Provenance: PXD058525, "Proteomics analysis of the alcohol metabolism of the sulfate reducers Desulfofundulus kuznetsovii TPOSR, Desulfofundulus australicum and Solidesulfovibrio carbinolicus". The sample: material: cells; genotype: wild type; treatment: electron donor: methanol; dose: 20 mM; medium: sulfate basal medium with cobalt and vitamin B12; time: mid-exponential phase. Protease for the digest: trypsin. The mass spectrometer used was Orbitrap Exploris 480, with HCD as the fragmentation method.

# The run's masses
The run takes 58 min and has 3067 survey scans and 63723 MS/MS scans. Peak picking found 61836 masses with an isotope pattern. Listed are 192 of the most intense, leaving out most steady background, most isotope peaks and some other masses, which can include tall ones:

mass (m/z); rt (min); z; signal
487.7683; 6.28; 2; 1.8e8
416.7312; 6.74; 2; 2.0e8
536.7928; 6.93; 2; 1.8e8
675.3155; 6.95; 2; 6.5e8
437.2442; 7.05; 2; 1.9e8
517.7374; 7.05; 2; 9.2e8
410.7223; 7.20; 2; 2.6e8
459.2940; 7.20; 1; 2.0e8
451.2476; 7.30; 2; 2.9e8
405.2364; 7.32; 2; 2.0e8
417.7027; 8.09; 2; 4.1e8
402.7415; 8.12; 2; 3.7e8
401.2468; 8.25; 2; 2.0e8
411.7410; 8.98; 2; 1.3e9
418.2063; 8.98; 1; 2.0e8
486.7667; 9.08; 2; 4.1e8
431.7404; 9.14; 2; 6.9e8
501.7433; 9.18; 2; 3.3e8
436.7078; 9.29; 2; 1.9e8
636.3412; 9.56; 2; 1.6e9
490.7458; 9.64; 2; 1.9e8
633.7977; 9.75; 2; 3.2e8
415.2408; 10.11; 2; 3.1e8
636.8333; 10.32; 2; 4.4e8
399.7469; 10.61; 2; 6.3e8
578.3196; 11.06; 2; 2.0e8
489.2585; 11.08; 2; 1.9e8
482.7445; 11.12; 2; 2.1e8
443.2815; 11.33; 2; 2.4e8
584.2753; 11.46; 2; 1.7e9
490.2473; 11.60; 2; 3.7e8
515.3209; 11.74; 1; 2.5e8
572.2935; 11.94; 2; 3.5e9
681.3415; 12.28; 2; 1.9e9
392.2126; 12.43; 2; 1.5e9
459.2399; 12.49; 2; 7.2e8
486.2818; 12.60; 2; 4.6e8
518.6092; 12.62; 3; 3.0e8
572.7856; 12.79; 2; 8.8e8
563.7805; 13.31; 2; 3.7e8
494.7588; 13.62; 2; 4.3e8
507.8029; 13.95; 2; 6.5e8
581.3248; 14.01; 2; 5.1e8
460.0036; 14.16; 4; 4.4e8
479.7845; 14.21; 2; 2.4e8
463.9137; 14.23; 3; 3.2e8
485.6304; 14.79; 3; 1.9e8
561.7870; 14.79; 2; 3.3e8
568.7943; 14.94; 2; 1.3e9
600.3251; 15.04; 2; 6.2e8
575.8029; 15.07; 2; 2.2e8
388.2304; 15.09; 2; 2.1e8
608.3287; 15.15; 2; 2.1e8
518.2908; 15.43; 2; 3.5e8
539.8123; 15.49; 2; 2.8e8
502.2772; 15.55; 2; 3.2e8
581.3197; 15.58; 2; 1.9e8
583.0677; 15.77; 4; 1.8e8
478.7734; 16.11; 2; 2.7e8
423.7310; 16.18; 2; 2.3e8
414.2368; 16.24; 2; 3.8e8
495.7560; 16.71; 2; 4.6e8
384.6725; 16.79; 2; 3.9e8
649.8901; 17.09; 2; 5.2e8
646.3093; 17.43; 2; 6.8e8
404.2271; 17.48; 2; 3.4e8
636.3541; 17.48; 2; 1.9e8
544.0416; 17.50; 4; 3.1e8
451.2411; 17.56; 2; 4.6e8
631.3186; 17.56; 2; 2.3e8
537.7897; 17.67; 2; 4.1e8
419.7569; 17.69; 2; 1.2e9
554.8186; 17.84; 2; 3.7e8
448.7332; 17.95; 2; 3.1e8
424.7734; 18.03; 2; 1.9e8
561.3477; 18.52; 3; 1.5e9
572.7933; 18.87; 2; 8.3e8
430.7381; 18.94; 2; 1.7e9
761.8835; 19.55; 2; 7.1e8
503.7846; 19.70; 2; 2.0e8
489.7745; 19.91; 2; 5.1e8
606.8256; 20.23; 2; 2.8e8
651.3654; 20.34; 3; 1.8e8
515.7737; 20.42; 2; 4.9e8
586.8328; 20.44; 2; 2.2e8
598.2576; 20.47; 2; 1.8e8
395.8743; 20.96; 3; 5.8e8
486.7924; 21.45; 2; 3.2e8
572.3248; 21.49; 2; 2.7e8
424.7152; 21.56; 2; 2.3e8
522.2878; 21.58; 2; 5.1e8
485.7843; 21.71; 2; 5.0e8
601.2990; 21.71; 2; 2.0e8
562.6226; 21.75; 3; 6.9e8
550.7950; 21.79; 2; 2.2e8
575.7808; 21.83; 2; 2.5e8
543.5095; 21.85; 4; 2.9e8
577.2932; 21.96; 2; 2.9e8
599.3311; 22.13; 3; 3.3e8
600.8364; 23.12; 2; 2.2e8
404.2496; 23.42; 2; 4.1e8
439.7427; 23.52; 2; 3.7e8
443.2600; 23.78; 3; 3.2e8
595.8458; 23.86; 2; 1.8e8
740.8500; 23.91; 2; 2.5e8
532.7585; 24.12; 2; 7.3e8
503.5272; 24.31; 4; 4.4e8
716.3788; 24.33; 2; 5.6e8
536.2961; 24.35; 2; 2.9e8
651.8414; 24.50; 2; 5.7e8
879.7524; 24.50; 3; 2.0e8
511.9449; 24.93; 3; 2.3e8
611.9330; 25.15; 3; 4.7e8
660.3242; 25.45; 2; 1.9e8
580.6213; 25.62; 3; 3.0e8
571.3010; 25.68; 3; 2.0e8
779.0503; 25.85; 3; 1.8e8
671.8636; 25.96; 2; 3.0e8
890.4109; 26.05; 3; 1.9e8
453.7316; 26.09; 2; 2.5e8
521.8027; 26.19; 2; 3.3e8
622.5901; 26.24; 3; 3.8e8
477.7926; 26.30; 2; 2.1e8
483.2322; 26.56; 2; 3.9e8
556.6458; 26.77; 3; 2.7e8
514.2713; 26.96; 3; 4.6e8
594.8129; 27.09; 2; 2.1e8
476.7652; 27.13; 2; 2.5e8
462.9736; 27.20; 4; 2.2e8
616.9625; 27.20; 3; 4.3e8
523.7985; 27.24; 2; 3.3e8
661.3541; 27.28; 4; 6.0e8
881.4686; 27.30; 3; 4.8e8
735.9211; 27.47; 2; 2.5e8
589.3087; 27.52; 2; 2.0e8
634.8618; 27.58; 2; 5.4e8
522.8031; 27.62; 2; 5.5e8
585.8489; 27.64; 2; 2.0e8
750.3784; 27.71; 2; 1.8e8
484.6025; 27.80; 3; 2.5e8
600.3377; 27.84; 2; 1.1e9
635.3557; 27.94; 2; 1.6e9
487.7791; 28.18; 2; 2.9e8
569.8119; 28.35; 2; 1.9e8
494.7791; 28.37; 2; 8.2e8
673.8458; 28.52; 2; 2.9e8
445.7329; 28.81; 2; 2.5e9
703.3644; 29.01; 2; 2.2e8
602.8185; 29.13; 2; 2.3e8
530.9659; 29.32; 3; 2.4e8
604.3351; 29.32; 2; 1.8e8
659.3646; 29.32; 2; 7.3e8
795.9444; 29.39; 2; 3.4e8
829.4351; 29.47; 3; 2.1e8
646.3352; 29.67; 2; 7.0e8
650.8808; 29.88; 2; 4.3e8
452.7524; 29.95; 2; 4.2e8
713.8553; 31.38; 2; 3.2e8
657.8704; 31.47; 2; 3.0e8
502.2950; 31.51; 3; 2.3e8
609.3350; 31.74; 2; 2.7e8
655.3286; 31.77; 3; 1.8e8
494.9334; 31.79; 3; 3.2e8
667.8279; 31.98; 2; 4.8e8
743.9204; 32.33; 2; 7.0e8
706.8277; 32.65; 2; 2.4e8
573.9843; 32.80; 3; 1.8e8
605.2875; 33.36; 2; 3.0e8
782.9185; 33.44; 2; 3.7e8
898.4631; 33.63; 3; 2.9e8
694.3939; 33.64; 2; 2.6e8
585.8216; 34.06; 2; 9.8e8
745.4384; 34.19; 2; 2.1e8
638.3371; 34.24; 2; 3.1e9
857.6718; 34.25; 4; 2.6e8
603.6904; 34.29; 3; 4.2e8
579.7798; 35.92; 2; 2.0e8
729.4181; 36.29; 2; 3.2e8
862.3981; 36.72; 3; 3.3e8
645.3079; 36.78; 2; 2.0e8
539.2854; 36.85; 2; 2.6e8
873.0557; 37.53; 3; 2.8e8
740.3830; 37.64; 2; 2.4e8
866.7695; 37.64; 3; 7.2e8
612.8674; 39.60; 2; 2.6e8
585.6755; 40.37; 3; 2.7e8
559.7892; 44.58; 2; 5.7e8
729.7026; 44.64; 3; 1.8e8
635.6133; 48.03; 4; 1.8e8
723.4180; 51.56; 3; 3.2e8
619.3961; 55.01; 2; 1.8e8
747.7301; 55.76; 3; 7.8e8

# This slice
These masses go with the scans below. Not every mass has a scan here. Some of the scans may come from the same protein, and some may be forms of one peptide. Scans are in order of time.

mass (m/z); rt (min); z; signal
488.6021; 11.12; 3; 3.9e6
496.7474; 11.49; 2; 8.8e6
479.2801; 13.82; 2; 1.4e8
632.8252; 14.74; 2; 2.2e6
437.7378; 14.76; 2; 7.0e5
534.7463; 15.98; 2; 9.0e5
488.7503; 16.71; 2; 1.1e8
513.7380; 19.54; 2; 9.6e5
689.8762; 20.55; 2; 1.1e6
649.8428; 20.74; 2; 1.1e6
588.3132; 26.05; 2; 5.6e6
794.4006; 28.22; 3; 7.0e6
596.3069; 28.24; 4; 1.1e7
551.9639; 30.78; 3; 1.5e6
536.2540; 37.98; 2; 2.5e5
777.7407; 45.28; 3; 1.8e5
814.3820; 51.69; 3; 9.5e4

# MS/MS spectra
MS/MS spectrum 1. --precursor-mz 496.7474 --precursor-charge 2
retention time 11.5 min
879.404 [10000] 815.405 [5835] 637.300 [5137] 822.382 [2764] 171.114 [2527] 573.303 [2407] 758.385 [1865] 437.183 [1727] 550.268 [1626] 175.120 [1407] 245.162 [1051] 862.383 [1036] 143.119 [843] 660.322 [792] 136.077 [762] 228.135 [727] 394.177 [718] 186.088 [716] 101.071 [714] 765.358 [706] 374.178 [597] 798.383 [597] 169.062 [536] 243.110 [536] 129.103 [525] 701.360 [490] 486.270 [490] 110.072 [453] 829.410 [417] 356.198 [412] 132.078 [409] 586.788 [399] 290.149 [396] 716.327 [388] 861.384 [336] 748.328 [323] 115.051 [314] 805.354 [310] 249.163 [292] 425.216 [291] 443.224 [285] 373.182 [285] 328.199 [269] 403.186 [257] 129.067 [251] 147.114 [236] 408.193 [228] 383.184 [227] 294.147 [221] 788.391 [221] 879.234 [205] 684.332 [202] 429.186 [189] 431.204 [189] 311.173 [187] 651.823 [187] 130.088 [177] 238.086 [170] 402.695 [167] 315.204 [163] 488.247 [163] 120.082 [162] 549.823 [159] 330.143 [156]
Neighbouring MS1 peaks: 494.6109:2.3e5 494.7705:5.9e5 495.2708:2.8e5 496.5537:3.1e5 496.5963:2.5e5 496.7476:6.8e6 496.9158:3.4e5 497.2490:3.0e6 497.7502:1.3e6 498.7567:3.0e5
What it could be:
- IGGQSIM[+15.9949]DR (99%)
Peak identities:
879.404 [10000][y8+] 815.405 [5835][y8-CH4SO+] 637.300 [5137][y5+] 822.382 [2764][y7+] 171.114 [2527][b2+] 573.303 [2407][y5-CH4SO+] 758.385 [1865][y7-CH4SO+] 437.183 [1727][y3+] 550.268 [1626][y4+] 175.120 [1407][y1+] 245.162 [1051][unknown] 862.383 [1036][y8-NH3+] 143.119 [843][a2+] 660.322 [792][unknown] 136.077 [762][unknown] 228.135 [727][b3+] 394.177 [718][unknown] 186.088 [716][internal-GQ] 101.071 [714][immonium Q] 765.358 [706][y6+] 374.178 [597][y6-H2O++] 798.383 [597][unknown] 169.062 [536][unknown] 243.110 [536][internal-GGQ] 129.103 [525][unknown] 701.360 [490][y6-CH4SO+] 486.270 [490][y4-CH4SO+] 110.072 [453][unknown] 829.410 [417][unknown] 356.198 [412][b4+] 132.078 [409][unknown] 586.788 [399][unknown] 290.149 [396][y2+] 716.327 [388][unknown] 861.384 [336][unknown] 748.328 [323][y6-NH3+] 115.051 [314][internal-GG] 805.354 [310][y7-NH3+] 249.163 [292][unknown] 425.216 [291][b5-H2O+] 443.224 [285][b5+] 373.182 [285][y3-CH4SO+] 328.199 [269][a4+] 403.186 [257][unknown] 129.067 [251][unknown] 147.114 [236][unknown] 408.193 [228][unknown] 383.184 [227][y6++] 294.147 [221][unknown] 788.391 [221][unknown] 879.234 [205][unknown] 684.332 [202][unknown] 429.186 [189][unknown] 431.204 [189][y8-H2O++] 311.173 [187][unknown] 651.823 [187][unknown] 130.088 [177][unknown] 238.086 [170][unknown] 402.695 [167][unknown] 315.204 [163][unknown] 488.247 [163][unknown] 120.082 [162][unknown] 549.823 [159][unknown] 330.143 [156][internal-GGQS]

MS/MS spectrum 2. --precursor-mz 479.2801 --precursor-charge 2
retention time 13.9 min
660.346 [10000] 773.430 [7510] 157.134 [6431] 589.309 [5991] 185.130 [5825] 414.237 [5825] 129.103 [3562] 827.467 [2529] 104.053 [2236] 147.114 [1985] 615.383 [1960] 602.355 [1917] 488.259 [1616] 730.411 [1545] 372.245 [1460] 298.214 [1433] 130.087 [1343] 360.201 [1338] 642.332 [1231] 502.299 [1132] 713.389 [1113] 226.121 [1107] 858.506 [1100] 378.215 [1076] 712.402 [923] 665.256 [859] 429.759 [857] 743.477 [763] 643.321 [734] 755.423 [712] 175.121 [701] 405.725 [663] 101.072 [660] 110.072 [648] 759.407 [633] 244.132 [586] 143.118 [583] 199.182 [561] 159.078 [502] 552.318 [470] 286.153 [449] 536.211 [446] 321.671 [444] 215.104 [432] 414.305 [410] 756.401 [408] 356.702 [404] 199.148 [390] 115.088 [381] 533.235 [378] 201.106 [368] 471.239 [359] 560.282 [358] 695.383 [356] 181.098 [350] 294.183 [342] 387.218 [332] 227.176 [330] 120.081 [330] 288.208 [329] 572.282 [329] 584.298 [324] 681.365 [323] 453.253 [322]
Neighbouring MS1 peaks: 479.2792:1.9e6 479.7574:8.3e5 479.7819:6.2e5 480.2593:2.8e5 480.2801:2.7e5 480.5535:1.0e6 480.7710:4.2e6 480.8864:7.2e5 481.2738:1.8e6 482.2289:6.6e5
What it could be:
- ALLATQGQR (98%)
Peak identities:
660.346 [10000][y6+] 773.430 [7510][y7+] 157.134 [6431][a2+] 589.309 [5991][y5+] 185.130 [5825][b2+] 414.237 [5825][internal-LATQ] 129.103 [3562][unknown] 827.467 [2529][unknown] 104.053 [2236][unknown] 147.114 [1985][unknown] 615.383 [1960][unknown] 602.355 [1917][unknown] 488.259 [1616][y4+] 730.411 [1545][unknown] 372.245 [1460][unknown] 298.214 [1433][b3+] 130.087 [1343][unknown] 360.201 [1338][y3+] 642.332 [1231][y6-H2O+] 502.299 [1132][unknown] 713.389 [1113][unknown] 226.121 [1107][unknown] 858.506 [1100][unknown] 378.215 [1076][y7-H2O++] 712.402 [923][unknown] 665.256 [859][unknown] 429.759 [857][unknown] 743.477 [763][unknown] 643.321 [734][y6-NH3+] 755.423 [712][y7-H2O+] 175.121 [701][y1+] 405.725 [663][unknown] 101.072 [660][immonium Q] 110.072 [648][unknown] 759.407 [633][unknown] 244.132 [586][unknown] 143.118 [583][unknown] 199.182 [561][internal-LL-CO] 159.078 [502][unknown] 552.318 [470][unknown] 286.153 [449][y2-NH3+] 536.211 [446][unknown] 321.671 [444][y6-H2O++] 215.104 [432][unknown] 414.305 [410][unknown] 756.401 [408][y7-NH3+] 356.702 [404][unknown] 199.148 [390][unknown] 115.088 [381][unknown] 533.235 [378][unknown] 201.106 [368][unknown] 471.239 [359][y4-NH3+] 560.282 [358][unknown] 695.383 [356][unknown] 181.098 [350][unknown] 294.183 [342][unknown] 387.218 [332][y7++] 227.176 [330][internal-LL] 120.081 [330][unknown] 288.208 [329][unknown] 572.282 [329][y5-NH3+] 584.298 [324][unknown] 681.365 [323][unknown] 453.253 [322][unknown]

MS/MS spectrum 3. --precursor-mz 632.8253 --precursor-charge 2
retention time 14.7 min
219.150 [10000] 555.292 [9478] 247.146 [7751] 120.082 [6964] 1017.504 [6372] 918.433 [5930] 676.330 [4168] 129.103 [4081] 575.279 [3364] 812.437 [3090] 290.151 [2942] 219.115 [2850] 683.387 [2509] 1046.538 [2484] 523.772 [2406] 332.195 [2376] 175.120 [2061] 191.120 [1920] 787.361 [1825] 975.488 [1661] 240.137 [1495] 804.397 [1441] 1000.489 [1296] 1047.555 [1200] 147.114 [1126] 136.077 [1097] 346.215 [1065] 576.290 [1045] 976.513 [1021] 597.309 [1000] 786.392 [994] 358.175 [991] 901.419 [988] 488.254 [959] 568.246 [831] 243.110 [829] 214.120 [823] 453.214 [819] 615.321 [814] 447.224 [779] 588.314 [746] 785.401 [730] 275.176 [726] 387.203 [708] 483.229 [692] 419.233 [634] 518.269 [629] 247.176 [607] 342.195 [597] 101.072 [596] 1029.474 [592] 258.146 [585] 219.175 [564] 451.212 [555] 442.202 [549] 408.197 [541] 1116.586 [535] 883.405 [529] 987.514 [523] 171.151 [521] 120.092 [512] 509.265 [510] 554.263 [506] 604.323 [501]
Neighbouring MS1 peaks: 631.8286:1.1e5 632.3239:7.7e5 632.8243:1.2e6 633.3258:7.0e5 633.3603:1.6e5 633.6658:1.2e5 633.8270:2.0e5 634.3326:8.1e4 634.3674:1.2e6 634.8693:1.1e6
What it could be:
- AFAYEKPAPDR (99%)
Peak identities:
219.150 [10000][unknown] 555.292 [9478][y5+] 247.146 [7751][unknown] 120.082 [6964][immonium F] 1017.504 [6372][unknown] 918.433 [5930][unknown] 676.330 [4168][unknown] 129.103 [4081][unknown] 575.279 [3364][unknown] 812.437 [3090][y7+] 290.151 [2942][b3+] 219.115 [2850][b2+] 683.387 [2509][y6+] 1046.538 [2484][y9+] 523.772 [2406][y9++] 332.195 [2376][unknown] 175.120 [2061][y1+] 191.120 [1920][a2+] 787.361 [1825][unknown] 975.488 [1661][b9+] 240.137 [1495][unknown] 804.397 [1441][unknown] 1000.489 [1296][unknown] 1047.555 [1200][unknown] 147.114 [1126][unknown] 136.077 [1097][immonium Y] 346.215 [1065][unknown] 576.290 [1045][unknown] 976.513 [1021][unknown] 597.309 [1000][y10++] 786.392 [994][unknown] 358.175 [991][unknown] 901.419 [988][unknown] 488.254 [959][b9++] 568.246 [831][unknown] 243.110 [829][unknown] 214.120 [823][unknown] 453.214 [819][b4+] 615.321 [814][unknown] 447.224 [779][unknown] 588.314 [746][unknown] 785.401 [730][unknown] 275.176 [726][unknown] 387.203 [708][y3+] 483.229 [692][unknown] 419.233 [634][unknown] 518.269 [629][unknown] 247.176 [607][unknown] 342.195 [597][y6++] 101.072 [596][unknown] 1029.474 [592][unknown] 258.146 [585][unknown] 219.175 [564][unknown] 451.212 [555][unknown] 442.202 [549][unknown] 408.197 [541][unknown] 1116.586 [535][unknown] 883.405 [529][unknown] 987.514 [523][unknown] 171.151 [521][unknown] 120.092 [512][unknown] 509.265 [510][unknown] 554.263 [506][unknown] 604.323 [501][unknown]

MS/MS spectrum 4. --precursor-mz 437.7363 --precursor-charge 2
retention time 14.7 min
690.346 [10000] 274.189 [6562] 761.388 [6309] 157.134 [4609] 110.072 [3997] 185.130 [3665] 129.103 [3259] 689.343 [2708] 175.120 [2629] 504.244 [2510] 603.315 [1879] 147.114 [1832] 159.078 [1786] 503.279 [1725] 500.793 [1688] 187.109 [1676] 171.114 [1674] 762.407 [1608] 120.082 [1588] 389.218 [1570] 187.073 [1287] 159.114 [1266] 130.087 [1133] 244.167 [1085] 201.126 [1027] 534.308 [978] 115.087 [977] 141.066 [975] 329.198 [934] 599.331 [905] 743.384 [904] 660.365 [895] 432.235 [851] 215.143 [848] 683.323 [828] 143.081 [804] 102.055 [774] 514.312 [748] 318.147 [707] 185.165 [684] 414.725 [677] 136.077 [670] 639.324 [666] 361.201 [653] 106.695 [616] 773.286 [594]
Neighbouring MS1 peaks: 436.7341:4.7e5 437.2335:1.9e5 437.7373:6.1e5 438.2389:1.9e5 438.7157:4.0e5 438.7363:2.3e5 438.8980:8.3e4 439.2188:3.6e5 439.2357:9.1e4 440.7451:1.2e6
What it could be:
- LASVDDVR (99%)
Peak identities:
690.346 [10000][y6+] 274.189 [6562][y2+] 761.388 [6309][y7+] 157.134 [4609][a2+] 110.072 [3997][unknown] 185.130 [3665][b2+] 129.103 [3259][unknown] 689.343 [2708][unknown] 175.120 [2629][y1+] 504.244 [2510][y4+] 603.315 [1879][y5+] 147.114 [1832][unknown] 159.078 [1786][internal-AS] 503.279 [1725][unknown] 500.793 [1688][unknown] 187.109 [1676][internal-SV] 171.114 [1674][unknown] 762.407 [1608][unknown] 120.082 [1588][unknown] 389.218 [1570][y3+] 187.073 [1287][unknown] 159.114 [1266][internal-SV-CO] 130.087 [1133][unknown] 244.167 [1085][a3+] 201.126 [1027][unknown] 534.308 [978][unknown] 115.087 [977][unknown] 141.066 [975][internal-AS-H2O] 329.198 [934][unknown] 599.331 [905][unknown] 743.384 [904][unknown] 660.365 [895][unknown] 432.235 [851][unknown] 215.143 [848][unknown] 683.323 [828][unknown] 143.081 [804][unknown] 102.055 [774][unknown] 514.312 [748][unknown] 318.147 [707][unknown] 185.165 [684][unknown] 414.725 [677][unknown] 136.077 [670][unknown] 639.324 [666][unknown] 361.201 [653][unknown] 106.695 [616][unknown] 773.286 [594][unknown]

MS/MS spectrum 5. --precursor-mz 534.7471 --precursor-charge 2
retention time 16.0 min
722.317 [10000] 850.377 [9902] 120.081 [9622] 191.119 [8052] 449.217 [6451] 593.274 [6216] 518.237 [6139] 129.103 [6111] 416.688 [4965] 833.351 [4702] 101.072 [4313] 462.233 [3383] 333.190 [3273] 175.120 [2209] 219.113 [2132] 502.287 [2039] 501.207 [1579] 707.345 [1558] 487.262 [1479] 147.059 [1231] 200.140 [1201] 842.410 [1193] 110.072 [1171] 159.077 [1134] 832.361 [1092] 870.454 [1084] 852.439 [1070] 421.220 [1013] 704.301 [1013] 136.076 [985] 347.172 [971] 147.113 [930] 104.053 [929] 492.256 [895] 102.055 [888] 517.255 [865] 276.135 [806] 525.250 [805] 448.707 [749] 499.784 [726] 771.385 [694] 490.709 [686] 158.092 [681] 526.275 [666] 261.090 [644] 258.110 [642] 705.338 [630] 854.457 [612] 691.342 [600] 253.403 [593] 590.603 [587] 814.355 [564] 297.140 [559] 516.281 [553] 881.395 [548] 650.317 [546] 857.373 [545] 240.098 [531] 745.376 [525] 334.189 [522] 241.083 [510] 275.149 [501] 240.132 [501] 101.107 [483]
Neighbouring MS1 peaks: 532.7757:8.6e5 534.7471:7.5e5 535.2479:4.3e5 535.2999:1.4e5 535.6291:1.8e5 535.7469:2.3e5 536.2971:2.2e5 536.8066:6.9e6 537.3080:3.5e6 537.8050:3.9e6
What it could be:
- AFQEMEGTR (99%)
Peak identities:
722.317 [10000][y6+] 850.377 [9902][y7+] 120.081 [9622][immonium F] 191.119 [8052][a2+] 449.217 [6451][unknown] 593.274 [6216][y5+] 518.237 [6139][unknown] 129.103 [6111][unknown] 416.688 [4965][y7-H2O++] 833.351 [4702][y7-NH3+] 101.072 [4313][immonium Q] 462.233 [3383][y4+] 333.190 [3273][y3+] 175.120 [2209][y1+] 219.113 [2132][b2+] 502.287 [2039][unknown] 501.207 [1579][unknown] 707.345 [1558][unknown] 487.262 [1479][unknown] 147.059 [1231][unknown] 200.140 [1201][unknown] 842.410 [1193][unknown] 110.072 [1171][unknown] 159.077 [1134][internal-GT] 832.361 [1092][y7-H2O+] 870.454 [1084][unknown] 852.439 [1070][unknown] 421.220 [1013][unknown] 704.301 [1013][y6-H2O+] 136.076 [985][unknown] 347.172 [971][b3+] 147.113 [930][unknown] 104.053 [929][immonium M] 492.256 [895][unknown] 102.055 [888][immonium E] 517.255 [865][unknown] 276.135 [806][internal-FQ] 525.250 [805][unknown] 448.707 [749][unknown] 499.784 [726][unknown] 771.385 [694][unknown] 490.709 [686][y8-NH3++] 158.092 [681][y1-NH3+] 526.275 [666][unknown] 261.090 [644][internal-EM] 258.110 [642][internal-QE] 705.338 [630][unknown] 854.457 [612][unknown] 691.342 [600][unknown] 253.403 [593][unknown] 590.603 [587][unknown] 814.355 [564][unknown] 297.140 [559][y5++] 516.281 [553][unknown] 881.395 [548][unknown] 650.317 [546][unknown] 857.373 [545][unknown] 240.098 [531][internal-QE-H2O] 745.376 [525][unknown] 334.189 [522][unknown] 241.083 [510][unknown] 275.149 [501][unknown] 240.132 [501][unknown] 101.107 [483][unknown]

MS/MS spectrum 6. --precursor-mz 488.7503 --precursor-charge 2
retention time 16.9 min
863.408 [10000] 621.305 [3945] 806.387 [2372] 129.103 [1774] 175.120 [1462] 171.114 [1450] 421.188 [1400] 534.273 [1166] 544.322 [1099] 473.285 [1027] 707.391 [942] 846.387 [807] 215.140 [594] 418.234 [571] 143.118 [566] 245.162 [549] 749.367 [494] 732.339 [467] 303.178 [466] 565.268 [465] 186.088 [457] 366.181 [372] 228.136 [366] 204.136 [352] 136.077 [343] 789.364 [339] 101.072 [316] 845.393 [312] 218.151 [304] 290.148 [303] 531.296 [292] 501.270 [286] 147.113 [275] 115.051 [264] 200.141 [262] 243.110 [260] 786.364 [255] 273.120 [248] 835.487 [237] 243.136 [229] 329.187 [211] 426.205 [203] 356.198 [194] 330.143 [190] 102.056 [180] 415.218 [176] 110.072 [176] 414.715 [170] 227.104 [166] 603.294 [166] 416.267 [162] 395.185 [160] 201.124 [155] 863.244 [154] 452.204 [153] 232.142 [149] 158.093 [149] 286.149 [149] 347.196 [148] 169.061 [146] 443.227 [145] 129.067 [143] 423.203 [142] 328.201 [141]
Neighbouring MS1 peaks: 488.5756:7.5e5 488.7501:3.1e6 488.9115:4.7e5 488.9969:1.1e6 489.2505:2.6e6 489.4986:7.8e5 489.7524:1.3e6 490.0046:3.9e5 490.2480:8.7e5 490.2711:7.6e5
Relative to scan 1, the neutral mass is about 15.99 Da lighter. The peaks in common include that scan's b2+, b3+, b4+, b5+, y1+ and y2+. Moved by the same mass: that scan's y3+ to 421.188, y4+ to 534.273, y5+ to 621.305, y6+ to 749.367, y7+ to 806.387.
What it could be:
- IGGQSIMDR (99%)
Peak identities:
863.408 [10000][y8+] 621.305 [3945][y5+] 806.387 [2372][y7+] 129.103 [1774][unknown] 175.120 [1462][y1+] 171.114 [1450][b2+] 421.188 [1400][y3+] 534.273 [1166][y4+] 544.322 [1099][unknown] 473.285 [1027][unknown] 707.391 [942][unknown] 846.387 [807][y8-NH3+] 215.140 [594][unknown] 418.234 [571][unknown] 143.118 [566][a2+] 245.162 [549][unknown] 749.367 [494][y6+] 732.339 [467][y6-NH3+] 303.178 [466][unknown] 565.268 [465][unknown] 186.088 [457][internal-GQ] 366.181 [372][y6-H2O++] 228.136 [366][b3+] 204.136 [352][unknown] 136.077 [343][unknown] 789.364 [339][y7-NH3+] 101.072 [316][immonium Q] 845.393 [312][y8-H2O+] 218.151 [304][unknown] 290.148 [303][y2+] 531.296 [292][unknown] 501.270 [286][unknown] 147.113 [275][unknown] 115.051 [264][internal-GG] 200.141 [262][a3+] 243.110 [260][internal-GGQ] 786.364 [255][unknown] 273.120 [248][y2-NH3+] 835.487 [237][unknown] 243.136 [229][unknown] 329.187 [211][unknown] 426.205 [203][b5-NH3+] 356.198 [194][b4+] 330.143 [190][internal-GGQS] 102.056 [180][unknown] 415.218 [176][unknown] 110.072 [176][unknown] 414.715 [170][unknown] 227.104 [166][unknown] 603.294 [166][y5-H2O+] 416.267 [162][unknown] 395.185 [160][y7-NH3++] 201.124 [155][internal-SI] 863.244 [154][unknown] 452.204 [153][unknown] 232.142 [149][unknown] 158.093 [149][y1-NH3+] 286.149 [149][unknown] 347.196 [148][unknown] 169.061 [146][unknown] 443.227 [145][b5+] 129.067 [143][unknown] 423.203 [142][y8-H2O++] 328.201 [141][a4+]
Likely co-fragmented peptide: AKENLDDLM[+15.9949]AEAK/3 at m/z 488.58, with y1+ 147.113, y2+ 218.151, y3+ 347.196, y4+ 418.234, y5+ 565.268, b7+ 786.364

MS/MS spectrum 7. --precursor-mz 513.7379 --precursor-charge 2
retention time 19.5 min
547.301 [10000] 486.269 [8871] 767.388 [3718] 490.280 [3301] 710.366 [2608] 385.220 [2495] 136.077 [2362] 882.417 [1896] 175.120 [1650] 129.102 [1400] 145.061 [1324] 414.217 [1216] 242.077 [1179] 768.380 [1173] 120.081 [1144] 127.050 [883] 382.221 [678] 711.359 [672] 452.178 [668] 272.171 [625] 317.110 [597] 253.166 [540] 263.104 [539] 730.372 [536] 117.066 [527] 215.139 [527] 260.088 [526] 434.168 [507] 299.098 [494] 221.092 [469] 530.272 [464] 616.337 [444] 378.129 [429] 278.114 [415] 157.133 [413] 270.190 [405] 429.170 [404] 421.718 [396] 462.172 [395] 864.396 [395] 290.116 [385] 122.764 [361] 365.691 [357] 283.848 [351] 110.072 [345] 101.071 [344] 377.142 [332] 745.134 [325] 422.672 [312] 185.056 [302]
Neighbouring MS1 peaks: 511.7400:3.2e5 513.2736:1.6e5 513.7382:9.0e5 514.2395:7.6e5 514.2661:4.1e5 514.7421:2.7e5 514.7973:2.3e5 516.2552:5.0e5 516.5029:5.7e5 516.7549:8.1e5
What it could be:
- GSDGYGPAFR (99%)
Peak identities:
547.301 [10000][y5+] 486.269 [8871][unknown] 767.388 [3718][y7+] 490.280 [3301][y4+] 710.366 [2608][y6+] 385.220 [2495][unknown] 136.077 [2362][immonium Y] 882.417 [1896][y8+] 175.120 [1650][y1+] 129.102 [1400][unknown] 145.061 [1324][b2+] 414.217 [1216][unknown] 242.077 [1179][b3-H2O+] 768.380 [1173][unknown] 120.081 [1144][immonium F] 127.050 [883][b2-H2O+] 382.221 [678][unknown] 711.359 [672][unknown] 452.178 [668][unknown] 272.171 [625][unknown] 317.110 [597][b4+] 253.166 [540][unknown] 263.104 [539][unknown] 730.372 [536][unknown] 117.066 [527][a2+] 215.139 [527][unknown] 260.088 [526][b3+] 434.168 [507][unknown] 299.098 [494][b4-H2O+] 221.092 [469][internal-GY] 530.272 [464][y5-NH3+] 616.337 [444][unknown] 378.129 [429][unknown] 278.114 [415][internal-GYG] 157.133 [413][unknown] 270.190 [405][unknown] 429.170 [404][unknown] 421.718 [396][unknown] 462.172 [395][unknown] 864.396 [395][y8-H2O+] 290.116 [385][unknown] 122.764 [361][unknown] 365.691 [357][unknown] 283.848 [351][unknown] 110.072 [345][unknown] 101.071 [344][unknown] 377.142 [332][unknown] 745.134 [325][unknown] 422.672 [312][unknown] 185.056 [302][unknown]

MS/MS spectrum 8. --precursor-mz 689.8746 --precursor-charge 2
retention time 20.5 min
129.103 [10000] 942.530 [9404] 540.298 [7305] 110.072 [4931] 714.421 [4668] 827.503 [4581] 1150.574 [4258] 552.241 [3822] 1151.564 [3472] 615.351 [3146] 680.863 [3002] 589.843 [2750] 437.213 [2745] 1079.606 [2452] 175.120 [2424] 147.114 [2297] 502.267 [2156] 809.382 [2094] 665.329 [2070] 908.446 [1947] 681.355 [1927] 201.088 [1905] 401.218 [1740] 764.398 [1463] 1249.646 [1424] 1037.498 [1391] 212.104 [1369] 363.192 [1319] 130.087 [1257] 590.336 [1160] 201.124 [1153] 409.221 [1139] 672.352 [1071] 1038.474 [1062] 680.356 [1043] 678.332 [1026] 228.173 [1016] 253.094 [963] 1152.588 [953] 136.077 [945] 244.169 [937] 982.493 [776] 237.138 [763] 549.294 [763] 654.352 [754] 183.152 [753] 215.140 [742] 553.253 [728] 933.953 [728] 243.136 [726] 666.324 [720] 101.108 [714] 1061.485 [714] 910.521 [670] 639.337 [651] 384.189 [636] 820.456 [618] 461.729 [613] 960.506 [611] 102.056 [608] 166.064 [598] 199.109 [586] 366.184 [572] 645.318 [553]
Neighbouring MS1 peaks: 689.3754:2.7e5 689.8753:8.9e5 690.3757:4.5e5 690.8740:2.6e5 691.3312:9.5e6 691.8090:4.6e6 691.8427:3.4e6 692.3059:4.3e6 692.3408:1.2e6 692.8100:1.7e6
What it could be:
- AEVHDIVLTPER (99%)
Peak identities:
129.103 [10000][unknown] 942.530 [9404][y8+] 540.298 [7305][y9++] 110.072 [4931][immonium H] 714.421 [4668][y6+] 827.503 [4581][y7+] 1150.574 [4258][unknown] 552.241 [3822][b5+] 1151.564 [3472][unknown] 615.351 [3146][y5+] 680.863 [3002][precursor-H2O++] 589.843 [2750][y10++] 437.213 [2745][b4+] 1079.606 [2452][y9+] 175.120 [2424][y1+] 147.114 [2297][unknown] 502.267 [2156][y4+] 809.382 [2094][unknown] 665.329 [2070][b6+] 908.446 [1947][unknown] 681.355 [1927][precursor-NH3++] 201.088 [1905][b2+] 401.218 [1740][y3+] 764.398 [1463][b7+] 1249.646 [1424][unknown] 1037.498 [1391][unknown] 212.104 [1369][unknown] 363.192 [1319][unknown] 130.087 [1257][unknown] 590.336 [1160][unknown] 201.124 [1153][unknown] 409.221 [1139][a4+] 672.352 [1071][unknown] 1038.474 [1062][unknown] 680.356 [1043][unknown] 678.332 [1026][unknown] 228.173 [1016][unknown] 253.094 [963][internal-HD] 1152.588 [953][unknown] 136.077 [945][unknown] 244.169 [937][unknown] 982.493 [776][unknown] 237.138 [763][internal-VH] 549.294 [763][unknown] 654.352 [754][y11++] 183.152 [753][unknown] 215.140 [742][internal-LT] 553.253 [728][unknown] 933.953 [728][unknown] 243.136 [726][unknown] 666.324 [720][unknown] 101.108 [714][unknown] 1061.485 [714][unknown] 910.521 [670][unknown] 639.337 [651][unknown] 384.189 [636][y3-NH3+] 820.456 [618][unknown] 461.729 [613][unknown] 960.506 [611][b9-H2O+] 102.056 [608][immonium E] 166.064 [598][unknown] 199.109 [586][internal-TP] 366.184 [572][unknown] 645.318 [553][unknown]

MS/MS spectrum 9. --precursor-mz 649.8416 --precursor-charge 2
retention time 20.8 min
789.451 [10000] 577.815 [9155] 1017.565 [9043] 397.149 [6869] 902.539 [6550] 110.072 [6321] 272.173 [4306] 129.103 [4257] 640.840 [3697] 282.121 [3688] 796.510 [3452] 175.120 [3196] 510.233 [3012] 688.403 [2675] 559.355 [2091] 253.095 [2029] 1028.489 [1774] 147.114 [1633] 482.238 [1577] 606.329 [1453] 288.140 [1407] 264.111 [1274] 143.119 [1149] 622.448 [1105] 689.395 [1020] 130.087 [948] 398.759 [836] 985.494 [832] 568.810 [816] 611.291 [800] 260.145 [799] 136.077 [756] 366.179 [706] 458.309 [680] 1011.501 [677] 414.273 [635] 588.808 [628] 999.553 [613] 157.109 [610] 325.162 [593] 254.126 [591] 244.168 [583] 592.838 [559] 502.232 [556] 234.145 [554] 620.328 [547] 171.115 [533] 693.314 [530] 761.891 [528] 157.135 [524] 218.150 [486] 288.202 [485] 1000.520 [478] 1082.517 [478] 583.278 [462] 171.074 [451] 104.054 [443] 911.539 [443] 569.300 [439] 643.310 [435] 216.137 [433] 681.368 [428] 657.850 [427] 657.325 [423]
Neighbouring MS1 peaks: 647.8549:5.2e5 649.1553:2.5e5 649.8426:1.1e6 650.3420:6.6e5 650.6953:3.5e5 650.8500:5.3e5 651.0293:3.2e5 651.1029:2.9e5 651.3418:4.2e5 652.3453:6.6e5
What it could be:
- SGHDITETGLLR (99%)
Peak identities:
789.451 [10000][y7+] 577.815 [9155][y10++] 1017.565 [9043][y9+] 397.149 [6869][b4+] 902.539 [6550][y8+] 110.072 [6321][immonium H] 272.173 [4306][unknown] 129.103 [4257][unknown] 640.840 [3697][precursor-H2O++] 282.121 [3688][b3+] 796.510 [3452][unknown] 175.120 [3196][y1+] 510.233 [3012][b5+] 688.403 [2675][y6+] 559.355 [2091][y5+] 253.095 [2029][internal-HD] 1028.489 [1774][unknown] 147.114 [1633][unknown] 482.238 [1577][a5+] 606.329 [1453][y11++] 288.140 [1407][unknown] 264.111 [1274][b3-H2O+] 143.119 [1149][internal-GL-CO] 622.448 [1105][unknown] 689.395 [1020][unknown] 130.087 [948][unknown] 398.759 [836][unknown] 985.494 [832][unknown] 568.810 [816][y10-H2O++] 611.291 [800][unknown] 260.145 [799][unknown] 136.077 [756][unknown] 366.179 [706][internal-HDI] 458.309 [680][y4+] 1011.501 [677][unknown] 414.273 [635][unknown] 588.808 [628][unknown] 999.553 [613][y9-H2O+] 157.109 [610][y1-H2O+] 325.162 [593][unknown] 254.126 [591][a3+] 244.168 [583][unknown] 592.838 [559][unknown] 502.232 [556][unknown] 234.145 [554][unknown] 620.328 [547][unknown] 171.115 [533][internal-GL] 693.314 [530][unknown] 761.891 [528][unknown] 157.135 [524][unknown] 218.150 [486][unknown] 288.202 [485][y2+] 1000.520 [478][unknown] 1082.517 [478][unknown] 583.278 [462][unknown] 171.074 [451][unknown] 104.054 [443][unknown] 911.539 [443][unknown] 569.300 [439][y10-NH3++] 643.310 [435][unknown] 216.137 [433][unknown] 681.368 [428][unknown] 657.850 [427][unknown] 657.325 [423][unknown]

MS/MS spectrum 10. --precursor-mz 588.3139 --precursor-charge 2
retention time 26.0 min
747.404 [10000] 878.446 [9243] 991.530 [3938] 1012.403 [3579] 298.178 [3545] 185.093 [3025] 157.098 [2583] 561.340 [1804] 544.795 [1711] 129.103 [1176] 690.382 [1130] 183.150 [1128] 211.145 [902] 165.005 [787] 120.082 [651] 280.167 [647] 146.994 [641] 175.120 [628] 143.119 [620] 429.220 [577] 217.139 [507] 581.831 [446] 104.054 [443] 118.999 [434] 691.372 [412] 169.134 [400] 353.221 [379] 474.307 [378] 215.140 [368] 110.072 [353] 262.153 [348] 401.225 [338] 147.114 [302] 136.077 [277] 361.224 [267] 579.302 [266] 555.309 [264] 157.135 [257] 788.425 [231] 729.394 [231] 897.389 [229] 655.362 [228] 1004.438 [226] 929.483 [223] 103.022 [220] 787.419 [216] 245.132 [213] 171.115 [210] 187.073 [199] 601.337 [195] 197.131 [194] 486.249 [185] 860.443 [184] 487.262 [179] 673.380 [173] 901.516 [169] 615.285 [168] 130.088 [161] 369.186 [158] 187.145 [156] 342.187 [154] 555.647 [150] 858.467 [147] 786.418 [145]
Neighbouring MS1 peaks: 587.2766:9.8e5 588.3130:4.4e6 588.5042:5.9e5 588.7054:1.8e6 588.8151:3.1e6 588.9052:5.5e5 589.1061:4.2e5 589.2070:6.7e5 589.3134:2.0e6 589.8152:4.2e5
What it could be:
- SPLMGESLVSR (99%)
Peak identities:
747.404 [10000][y7+] 878.446 [9243][y8+] 991.530 [3938][y9+] 1012.403 [3579][unknown] 298.178 [3545][b3+] 185.093 [3025][b2+] 157.098 [2583][a2+] 561.340 [1804][y5+] 544.795 [1711][y10++] 129.103 [1176][unknown] 690.382 [1130][y6+] 183.150 [1128][internal-PL-CO] 211.145 [902][internal-PL] 165.005 [787][unknown] 120.082 [651][unknown] 280.167 [647][b3-H2O+] 146.994 [641][unknown] 175.120 [628][y1+] 143.119 [620][unknown] 429.220 [577][b4+] 217.139 [507][internal-LM-CO] 581.831 [446][unknown] 104.054 [443][immonium M] 118.999 [434][unknown] 691.372 [412][unknown] 169.134 [400][unknown] 353.221 [379][unknown] 474.307 [378][y4+] 215.140 [368][unknown] 110.072 [353][unknown] 262.153 [348][y2+] 401.225 [338][a4+] 147.114 [302][unknown] 136.077 [277][unknown] 361.224 [267][y3+] 579.302 [266][precursor-H2O++] 555.309 [264][unknown] 157.135 [257][unknown] 788.425 [231][unknown] 729.394 [231][y7-H2O+] 897.389 [229][unknown] 655.362 [228][unknown] 1004.438 [226][unknown] 929.483 [223][unknown] 103.022 [220][unknown] 787.419 [216][unknown] 245.132 [213][internal-LM] 171.115 [210][unknown] 187.073 [199][internal-GE] 601.337 [195][unknown] 197.131 [194][unknown] 486.249 [185][unknown] 860.443 [184][y8-H2O+] 487.262 [179][y9-H2O++] 673.380 [173][unknown] 901.516 [169][unknown] 615.285 [168][b6+] 130.088 [161][unknown] 369.186 [158][unknown] 187.145 [156][unknown] 342.187 [154][internal-PLM] 555.647 [150][unknown] 858.467 [147][unknown] 786.418 [145][unknown]

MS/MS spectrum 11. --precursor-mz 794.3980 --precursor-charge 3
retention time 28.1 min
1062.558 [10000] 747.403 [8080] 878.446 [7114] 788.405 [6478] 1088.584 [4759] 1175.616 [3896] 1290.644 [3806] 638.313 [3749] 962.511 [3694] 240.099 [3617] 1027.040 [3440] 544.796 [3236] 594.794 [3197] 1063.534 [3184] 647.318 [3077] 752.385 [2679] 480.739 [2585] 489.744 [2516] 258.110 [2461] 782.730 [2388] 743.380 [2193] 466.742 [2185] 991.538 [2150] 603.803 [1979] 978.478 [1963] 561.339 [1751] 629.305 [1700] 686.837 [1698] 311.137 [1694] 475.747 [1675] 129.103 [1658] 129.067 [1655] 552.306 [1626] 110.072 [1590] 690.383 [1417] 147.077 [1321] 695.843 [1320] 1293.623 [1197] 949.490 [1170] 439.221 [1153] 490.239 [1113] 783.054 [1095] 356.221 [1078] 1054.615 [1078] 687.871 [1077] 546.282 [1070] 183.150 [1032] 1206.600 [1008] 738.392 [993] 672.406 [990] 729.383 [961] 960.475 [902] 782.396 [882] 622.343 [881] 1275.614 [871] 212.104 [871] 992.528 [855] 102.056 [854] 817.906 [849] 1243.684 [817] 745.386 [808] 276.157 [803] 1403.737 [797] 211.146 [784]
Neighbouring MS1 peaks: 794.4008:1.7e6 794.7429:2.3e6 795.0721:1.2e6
Relative to scan 10, the neutral mass is about 1205.56 Da heavier. Recurring here: scan 10's y5+, y6+, y7+, y8+, y9+ and y10++.
What it could be:
- EQAEGGRLHIDSPLMGESLVSR (90%)
Peak identities:
1062.558 [10000][y20++] 747.403 [8080][y7+] 878.446 [7114][y8+] 788.405 [6478][precursor-H2O+++] 1088.584 [4759][y10+] 1175.616 [3896][y11+] 1290.644 [3806][y12+] 638.313 [3749][b12-H2O++] 962.511 [3694][y18++] 240.099 [3617][b2-H2O+] 1027.040 [3440][y19++] 544.796 [3236][y10++] 594.794 [3197][b11-H2O++] 1063.534 [3184][unknown] 647.318 [3077][b12++] 752.385 [2679][b14++] 480.739 [2585][b9-H2O++] 489.744 [2516][b9++] 258.110 [2461][b2+] 782.730 [2388][unknown] 743.380 [2193][b14-H2O++] 466.742 [2185][unknown] 991.538 [2150][y9+] 603.803 [1979][b11++] 978.478 [1963][b9+] 561.339 [1751][y5+] 629.305 [1700][unknown] 686.837 [1698][b13-H2O++] 311.137 [1694][b3-H2O+] 475.747 [1675][unknown] 129.103 [1658][unknown] 129.067 [1655][unknown] 552.306 [1626][unknown] 110.072 [1590][immonium H] 690.383 [1417][y6+] 147.077 [1321][unknown] 695.843 [1320][b13++] 1293.623 [1197][b12+] 949.490 [1170][unknown] 439.221 [1153][unknown] 490.239 [1113][unknown] 783.054 [1095][unknown] 356.221 [1078][unknown] 1054.615 [1078][unknown] 687.871 [1077][unknown] 546.282 [1070][b10++] 183.150 [1032][internal-PL-CO] 1206.600 [1008][b11+] 738.392 [993][unknown] 672.406 [990][unknown] 729.383 [961][unknown] 960.475 [902][b9-H2O+] 782.396 [882][unknown] 622.343 [881][unknown] 1275.614 [871][b12-H2O+] 212.104 [871][unknown] 992.528 [855][unknown] 102.056 [854][a1+] 817.906 [849][b15++] 1243.684 [817][unknown] 745.386 [808][unknown] 276.157 [803][unknown] 1403.737 [797][y13+] 211.146 [784][internal-PL]

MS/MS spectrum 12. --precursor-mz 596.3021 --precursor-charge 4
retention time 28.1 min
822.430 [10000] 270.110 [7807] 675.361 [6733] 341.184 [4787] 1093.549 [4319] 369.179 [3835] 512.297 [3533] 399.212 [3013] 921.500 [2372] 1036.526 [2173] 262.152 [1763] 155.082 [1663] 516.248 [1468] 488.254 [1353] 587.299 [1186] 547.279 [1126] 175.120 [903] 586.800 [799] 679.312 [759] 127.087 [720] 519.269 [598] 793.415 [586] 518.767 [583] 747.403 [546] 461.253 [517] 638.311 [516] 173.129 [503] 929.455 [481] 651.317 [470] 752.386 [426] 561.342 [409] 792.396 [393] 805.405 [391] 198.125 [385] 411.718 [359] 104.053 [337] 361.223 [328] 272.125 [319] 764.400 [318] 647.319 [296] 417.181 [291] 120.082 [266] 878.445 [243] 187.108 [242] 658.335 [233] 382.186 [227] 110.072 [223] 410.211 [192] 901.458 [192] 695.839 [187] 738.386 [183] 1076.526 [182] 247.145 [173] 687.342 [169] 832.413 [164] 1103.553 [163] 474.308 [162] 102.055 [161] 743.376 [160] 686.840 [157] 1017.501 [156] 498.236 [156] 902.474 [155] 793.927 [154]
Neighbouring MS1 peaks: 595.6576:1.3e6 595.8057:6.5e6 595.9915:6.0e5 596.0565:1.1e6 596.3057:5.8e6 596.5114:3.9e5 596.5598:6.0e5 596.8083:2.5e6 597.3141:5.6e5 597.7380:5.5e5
What it could be:
- EQAEGGRLHIDSPLMGESLVSR as its M+1 isotope (85%)
- other (15%)
Peak identities:
822.430 [10000][unknown] 270.110 [7807][unknown] 675.361 [6733][unknown] 341.184 [4787][unknown] 1093.549 [4319][unknown] 369.179 [3835][unknown] 512.297 [3533][unknown] 399.212 [3013][unknown] 921.500 [2372][unknown] 1036.526 [2173][unknown] 262.152 [1763][y2+] 155.082 [1663][unknown] 516.248 [1468][unknown] 488.254 [1353][unknown] 587.299 [1186][unknown] 547.279 [1126][unknown] 175.120 [903][y1+] 586.800 [799][unknown] 679.312 [759][unknown] 127.087 [720][unknown] 519.269 [598][unknown] 793.415 [586][unknown] 518.767 [583][unknown] 747.403 [546][y7+] 461.253 [517][unknown] 638.311 [516][b12-H2O++] 173.129 [503][unknown] 929.455 [481][unknown] 651.317 [470][unknown] 752.386 [426][b14++] 561.342 [409][y5+] 792.396 [393][unknown] 805.405 [391][unknown] 198.125 [385][unknown] 411.718 [359][unknown] 104.053 [337][immonium M] 361.223 [328][y3+] 272.125 [319][unknown] 764.400 [318][unknown] 647.319 [296][b12++] 417.181 [291][unknown] 120.082 [266][unknown] 878.445 [243][y8+] 187.108 [242][unknown] 658.335 [233][unknown] 382.186 [227][unknown] 110.072 [223][immonium H] 410.211 [192][unknown] 901.458 [192][unknown] 695.839 [187][b13++] 738.386 [183][unknown] 1076.526 [182][unknown] 247.145 [173][unknown] 687.342 [169][b13-H2O++ M+1] 832.413 [164][unknown] 1103.553 [163][unknown] 474.308 [162][y4+] 102.055 [161][a1+] 743.376 [160][b14-H2O++] 686.840 [157][b13-H2O++] 1017.501 [156][unknown] 498.236 [156][unknown] 902.474 [155][unknown] 793.927 [154][unknown]

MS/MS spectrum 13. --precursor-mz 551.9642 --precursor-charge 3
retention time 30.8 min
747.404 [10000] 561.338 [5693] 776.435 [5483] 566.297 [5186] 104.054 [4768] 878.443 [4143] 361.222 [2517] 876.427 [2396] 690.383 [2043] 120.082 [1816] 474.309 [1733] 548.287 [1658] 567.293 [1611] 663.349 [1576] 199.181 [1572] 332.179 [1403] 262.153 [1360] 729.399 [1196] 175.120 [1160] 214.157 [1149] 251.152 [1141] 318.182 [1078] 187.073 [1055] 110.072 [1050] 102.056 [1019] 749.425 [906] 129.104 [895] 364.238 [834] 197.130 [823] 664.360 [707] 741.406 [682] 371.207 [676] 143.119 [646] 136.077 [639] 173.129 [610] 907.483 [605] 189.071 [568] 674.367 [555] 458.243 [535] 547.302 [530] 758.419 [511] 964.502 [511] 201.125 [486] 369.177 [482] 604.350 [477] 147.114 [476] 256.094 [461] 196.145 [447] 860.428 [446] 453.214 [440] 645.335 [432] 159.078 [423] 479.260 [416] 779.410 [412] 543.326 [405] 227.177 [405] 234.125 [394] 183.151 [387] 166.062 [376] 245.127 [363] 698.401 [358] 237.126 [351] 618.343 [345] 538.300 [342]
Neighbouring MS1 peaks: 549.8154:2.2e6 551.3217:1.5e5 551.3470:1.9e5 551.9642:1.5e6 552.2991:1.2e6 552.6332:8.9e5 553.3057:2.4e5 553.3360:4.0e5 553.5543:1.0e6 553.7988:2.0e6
Against scan 10, this peptide measures about 478.26 Da heavier. Recurring here: scan 10's y1+, y2+, y3+, y4+, y5+, y6+, y7+ and y8+. Moved by the same mass: that scan's b2+ to 663.349 (b6+ here), b3+ to 776.435 (b7+ here), b4+ to 907.483 (b8+ here).
What it could be:
- LHIDSPLMGESLVSR (99%)
Peak identities:
747.404 [10000][y7+] 561.338 [5693][y5+] 776.435 [5483][b7+] 566.297 [5186][b5+] 104.054 [4768][immonium M] 878.443 [4143][y8+] 361.222 [2517][y3+] 876.427 [2396][unknown] 690.383 [2043][y6+] 120.082 [1816][unknown] 474.309 [1733][y4+] 548.287 [1658][b5-H2O+] 567.293 [1611][unknown] 663.349 [1576][b6+] 199.181 [1572][unknown] 332.179 [1403][b6++] 262.153 [1360][y2+] 729.399 [1196][y7-H2O+] 175.120 [1160][y1+] 214.157 [1149][unknown] 251.152 [1141][b2+] 318.182 [1078][unknown] 187.073 [1055][internal-GE] 110.072 [1050][immonium H] 102.056 [1019][immonium E] 749.425 [906][unknown] 129.104 [895][unknown] 364.238 [834][b3+] 197.130 [823][unknown] 664.360 [707][unknown] 741.406 [682][unknown] 371.207 [676][unknown] 143.119 [646][unknown] 136.077 [639][unknown] 173.129 [610][internal-SL-CO] 907.483 [605][b8+] 189.071 [568][internal-MG] 674.367 [555][unknown] 458.243 [535][unknown] 547.302 [530][unknown] 758.419 [511][b7-H2O+] 964.502 [511][b9+] 201.125 [486][internal-SL] 369.177 [482][unknown] 604.350 [477][unknown] 147.114 [476][unknown] 256.094 [461][unknown] 196.145 [447][unknown] 860.428 [446][y8-H2O+] 453.214 [440][internal-HIDS] 645.335 [432][b6-H2O+] 159.078 [423][internal-GE-CO] 479.260 [416][b4+] 779.410 [412][unknown] 543.326 [405][y5-H2O+] 227.177 [405][unknown] 234.125 [394][unknown] 183.151 [387][unknown] 166.062 [376][unknown] 245.127 [363][y2-NH3+] 698.401 [358][unknown] 237.126 [351][unknown] 618.343 [345][unknown] 538.300 [342][a5+]

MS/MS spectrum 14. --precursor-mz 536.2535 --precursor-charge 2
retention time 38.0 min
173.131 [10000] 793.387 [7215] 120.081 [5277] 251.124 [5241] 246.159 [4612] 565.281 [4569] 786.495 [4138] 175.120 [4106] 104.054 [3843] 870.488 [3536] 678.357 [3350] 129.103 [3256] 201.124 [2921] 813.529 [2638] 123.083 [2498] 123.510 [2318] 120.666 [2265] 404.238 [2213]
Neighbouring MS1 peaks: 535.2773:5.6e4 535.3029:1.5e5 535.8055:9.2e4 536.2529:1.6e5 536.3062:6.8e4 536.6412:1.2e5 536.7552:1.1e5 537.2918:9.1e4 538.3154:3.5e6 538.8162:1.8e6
What it could be:
- MFDIFGDAR (99%)
Peak identities:
173.131 [10000][unknown] 793.387 [7215][y7+] 120.081 [5277][immonium F] 251.124 [5241][a2+] 246.159 [4612][y2+] 565.281 [4569][y5+] 786.495 [4138][unknown] 175.120 [4106][y1+] 104.054 [3843][immonium M] 870.488 [3536][unknown] 678.357 [3350][y6+] 129.103 [3256][unknown] 201.124 [2921][unknown] 813.529 [2638][unknown] 123.083 [2498][unknown] 123.510 [2318][unknown] 120.666 [2265][unknown] 404.238 [2213][unknown]

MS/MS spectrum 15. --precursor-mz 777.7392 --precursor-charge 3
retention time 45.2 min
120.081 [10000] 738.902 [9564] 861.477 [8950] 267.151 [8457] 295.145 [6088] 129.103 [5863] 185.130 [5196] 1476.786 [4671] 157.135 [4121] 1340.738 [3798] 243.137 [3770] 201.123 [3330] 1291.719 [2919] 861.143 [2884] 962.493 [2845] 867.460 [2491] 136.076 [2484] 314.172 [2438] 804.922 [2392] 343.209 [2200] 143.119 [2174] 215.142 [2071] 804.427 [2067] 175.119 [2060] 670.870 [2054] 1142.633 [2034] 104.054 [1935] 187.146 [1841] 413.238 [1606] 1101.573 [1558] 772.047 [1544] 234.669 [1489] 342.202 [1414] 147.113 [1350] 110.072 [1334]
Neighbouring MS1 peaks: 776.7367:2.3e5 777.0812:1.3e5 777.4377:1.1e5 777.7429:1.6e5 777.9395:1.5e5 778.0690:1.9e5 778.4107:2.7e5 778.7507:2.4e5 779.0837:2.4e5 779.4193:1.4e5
What it could be:
- FFLSAGTMPEGFESFVKLPAR (90%)
Peak identities:
120.081 [10000][immonium F] 738.902 [9564][y13++] 861.477 [8950][unknown] 267.151 [8457][a2+] 295.145 [6088][b2+] 129.103 [5863][unknown] 185.130 [5196][unknown] 1476.786 [4671][y13+] 157.135 [4121][unknown] 1340.738 [3798][unknown] 243.137 [3770][unknown] 201.123 [3330][internal-LS] 1291.719 [2919][unknown] 861.143 [2884][unknown] 962.493 [2845][y18++] 867.460 [2491][unknown] 136.076 [2484][unknown] 314.172 [2438][unknown] 804.922 [2392][y14++ M+1] 343.209 [2200][y3+] 143.119 [2174][unknown] 215.142 [2071][unknown] 804.427 [2067][y14++] 175.119 [2060][y1+] 670.870 [2054][unknown] 1142.633 [2034][unknown] 104.054 [1935][immonium M] 187.146 [1841][unknown] 413.238 [1606][unknown] 1101.573 [1558][unknown] 772.047 [1544][precursor-NH3+++] 234.669 [1489][unknown] 342.202 [1414][unknown] 147.113 [1350][unknown] 110.072 [1334][unknown]

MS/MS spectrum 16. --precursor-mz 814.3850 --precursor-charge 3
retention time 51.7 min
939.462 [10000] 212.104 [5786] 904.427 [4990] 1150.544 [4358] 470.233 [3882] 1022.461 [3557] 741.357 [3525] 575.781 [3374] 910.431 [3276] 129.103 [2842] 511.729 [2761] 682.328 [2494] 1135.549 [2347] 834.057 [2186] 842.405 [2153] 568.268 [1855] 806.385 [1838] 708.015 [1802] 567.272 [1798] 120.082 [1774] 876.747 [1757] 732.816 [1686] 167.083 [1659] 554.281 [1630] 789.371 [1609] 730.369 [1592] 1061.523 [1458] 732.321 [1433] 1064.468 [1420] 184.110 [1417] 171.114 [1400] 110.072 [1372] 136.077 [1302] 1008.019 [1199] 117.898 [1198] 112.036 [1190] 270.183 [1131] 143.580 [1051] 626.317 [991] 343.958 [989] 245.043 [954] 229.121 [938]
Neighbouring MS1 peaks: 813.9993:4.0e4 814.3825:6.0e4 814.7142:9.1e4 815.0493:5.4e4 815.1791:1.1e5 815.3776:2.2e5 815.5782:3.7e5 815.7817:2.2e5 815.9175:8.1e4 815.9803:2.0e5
What it could be: no confident match

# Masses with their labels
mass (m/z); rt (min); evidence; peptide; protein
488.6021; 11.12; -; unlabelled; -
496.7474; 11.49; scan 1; IGGQSIM[+15.9949]DR; Uridine kinase (A0A4P6HHG7)
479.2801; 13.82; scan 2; ALLATQGQR; Uridine kinase (A0A4P6HHG7)
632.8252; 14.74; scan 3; AFAYEKPAPDR; Peptidoglycan-binding protein (A0A4P6HNM3)
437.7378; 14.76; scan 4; LASVDDVR; S9 family peptidase (A0A4P6HRK9)
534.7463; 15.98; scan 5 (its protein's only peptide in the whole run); AFQEMEGTR; leuC (rests on one peptide)
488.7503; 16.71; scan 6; IGGQSIMDR; Uridine kinase (A0A4P6HHG7)
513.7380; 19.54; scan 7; GSDGYGPAFR; S9 family peptidase (A0A4P6HRK9)
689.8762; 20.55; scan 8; AEVHDIVLTPER; Peptidoglycan-binding protein (A0A4P6HNM3)
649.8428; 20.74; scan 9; SGHDITETGLLR; S9 family peptidase (A0A4P6HRK9)
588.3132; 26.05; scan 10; SPLMGESLVSR; Uridine kinase (A0A4P6HHG7)
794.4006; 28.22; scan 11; EQAEGGRLHIDSPLMGESLVSR; Uridine kinase (A0A4P6HHG7)
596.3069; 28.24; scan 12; EQAEGGRLHIDSPLMGESLVSR as its M+1 isotope; Uridine kinase (A0A4P6HHG7)
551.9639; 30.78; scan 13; LHIDSPLMGESLVSR; Uridine kinase (A0A4P6HHG7)
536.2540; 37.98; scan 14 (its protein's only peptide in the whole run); MFDIFGDAR; ABC transporter (A0A4P6HMM5) (rests on one peptide)
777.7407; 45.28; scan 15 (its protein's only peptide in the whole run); FFLSAGTMPEGFESFVKLPAR; N-acetylglucosaminyltransferase (A0A4V0YR63) (rests on one peptide)
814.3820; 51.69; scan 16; unlabelled; -

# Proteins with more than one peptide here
- Scans 1, 2, 6, 10, 11, 12 and 13: 5 peptides of Uridine kinase (C3Y92_01190, A0A4P6HHG7, Solidesulfovibrio carbinolicus). These scans cover residues 7-37 and 51-59 of its 284 residues.
- Scans 3 and 8: 2 peptides of Peptidoglycan-binding protein (C3Y92_16960, A0A4P6HNM3, Solidesulfovibrio carbinolicus). These scans cover residues 160-171 and 238-248 of its 380 residues.
- Scans 4, 7 and 9: 3 peptides of S9 family peptidase (C3Y92_10725, A0A4P6HRK9, Solidesulfovibrio carbinolicus). These scans cover residues 45-52, 492-501 and 650-661 of its 692 residues.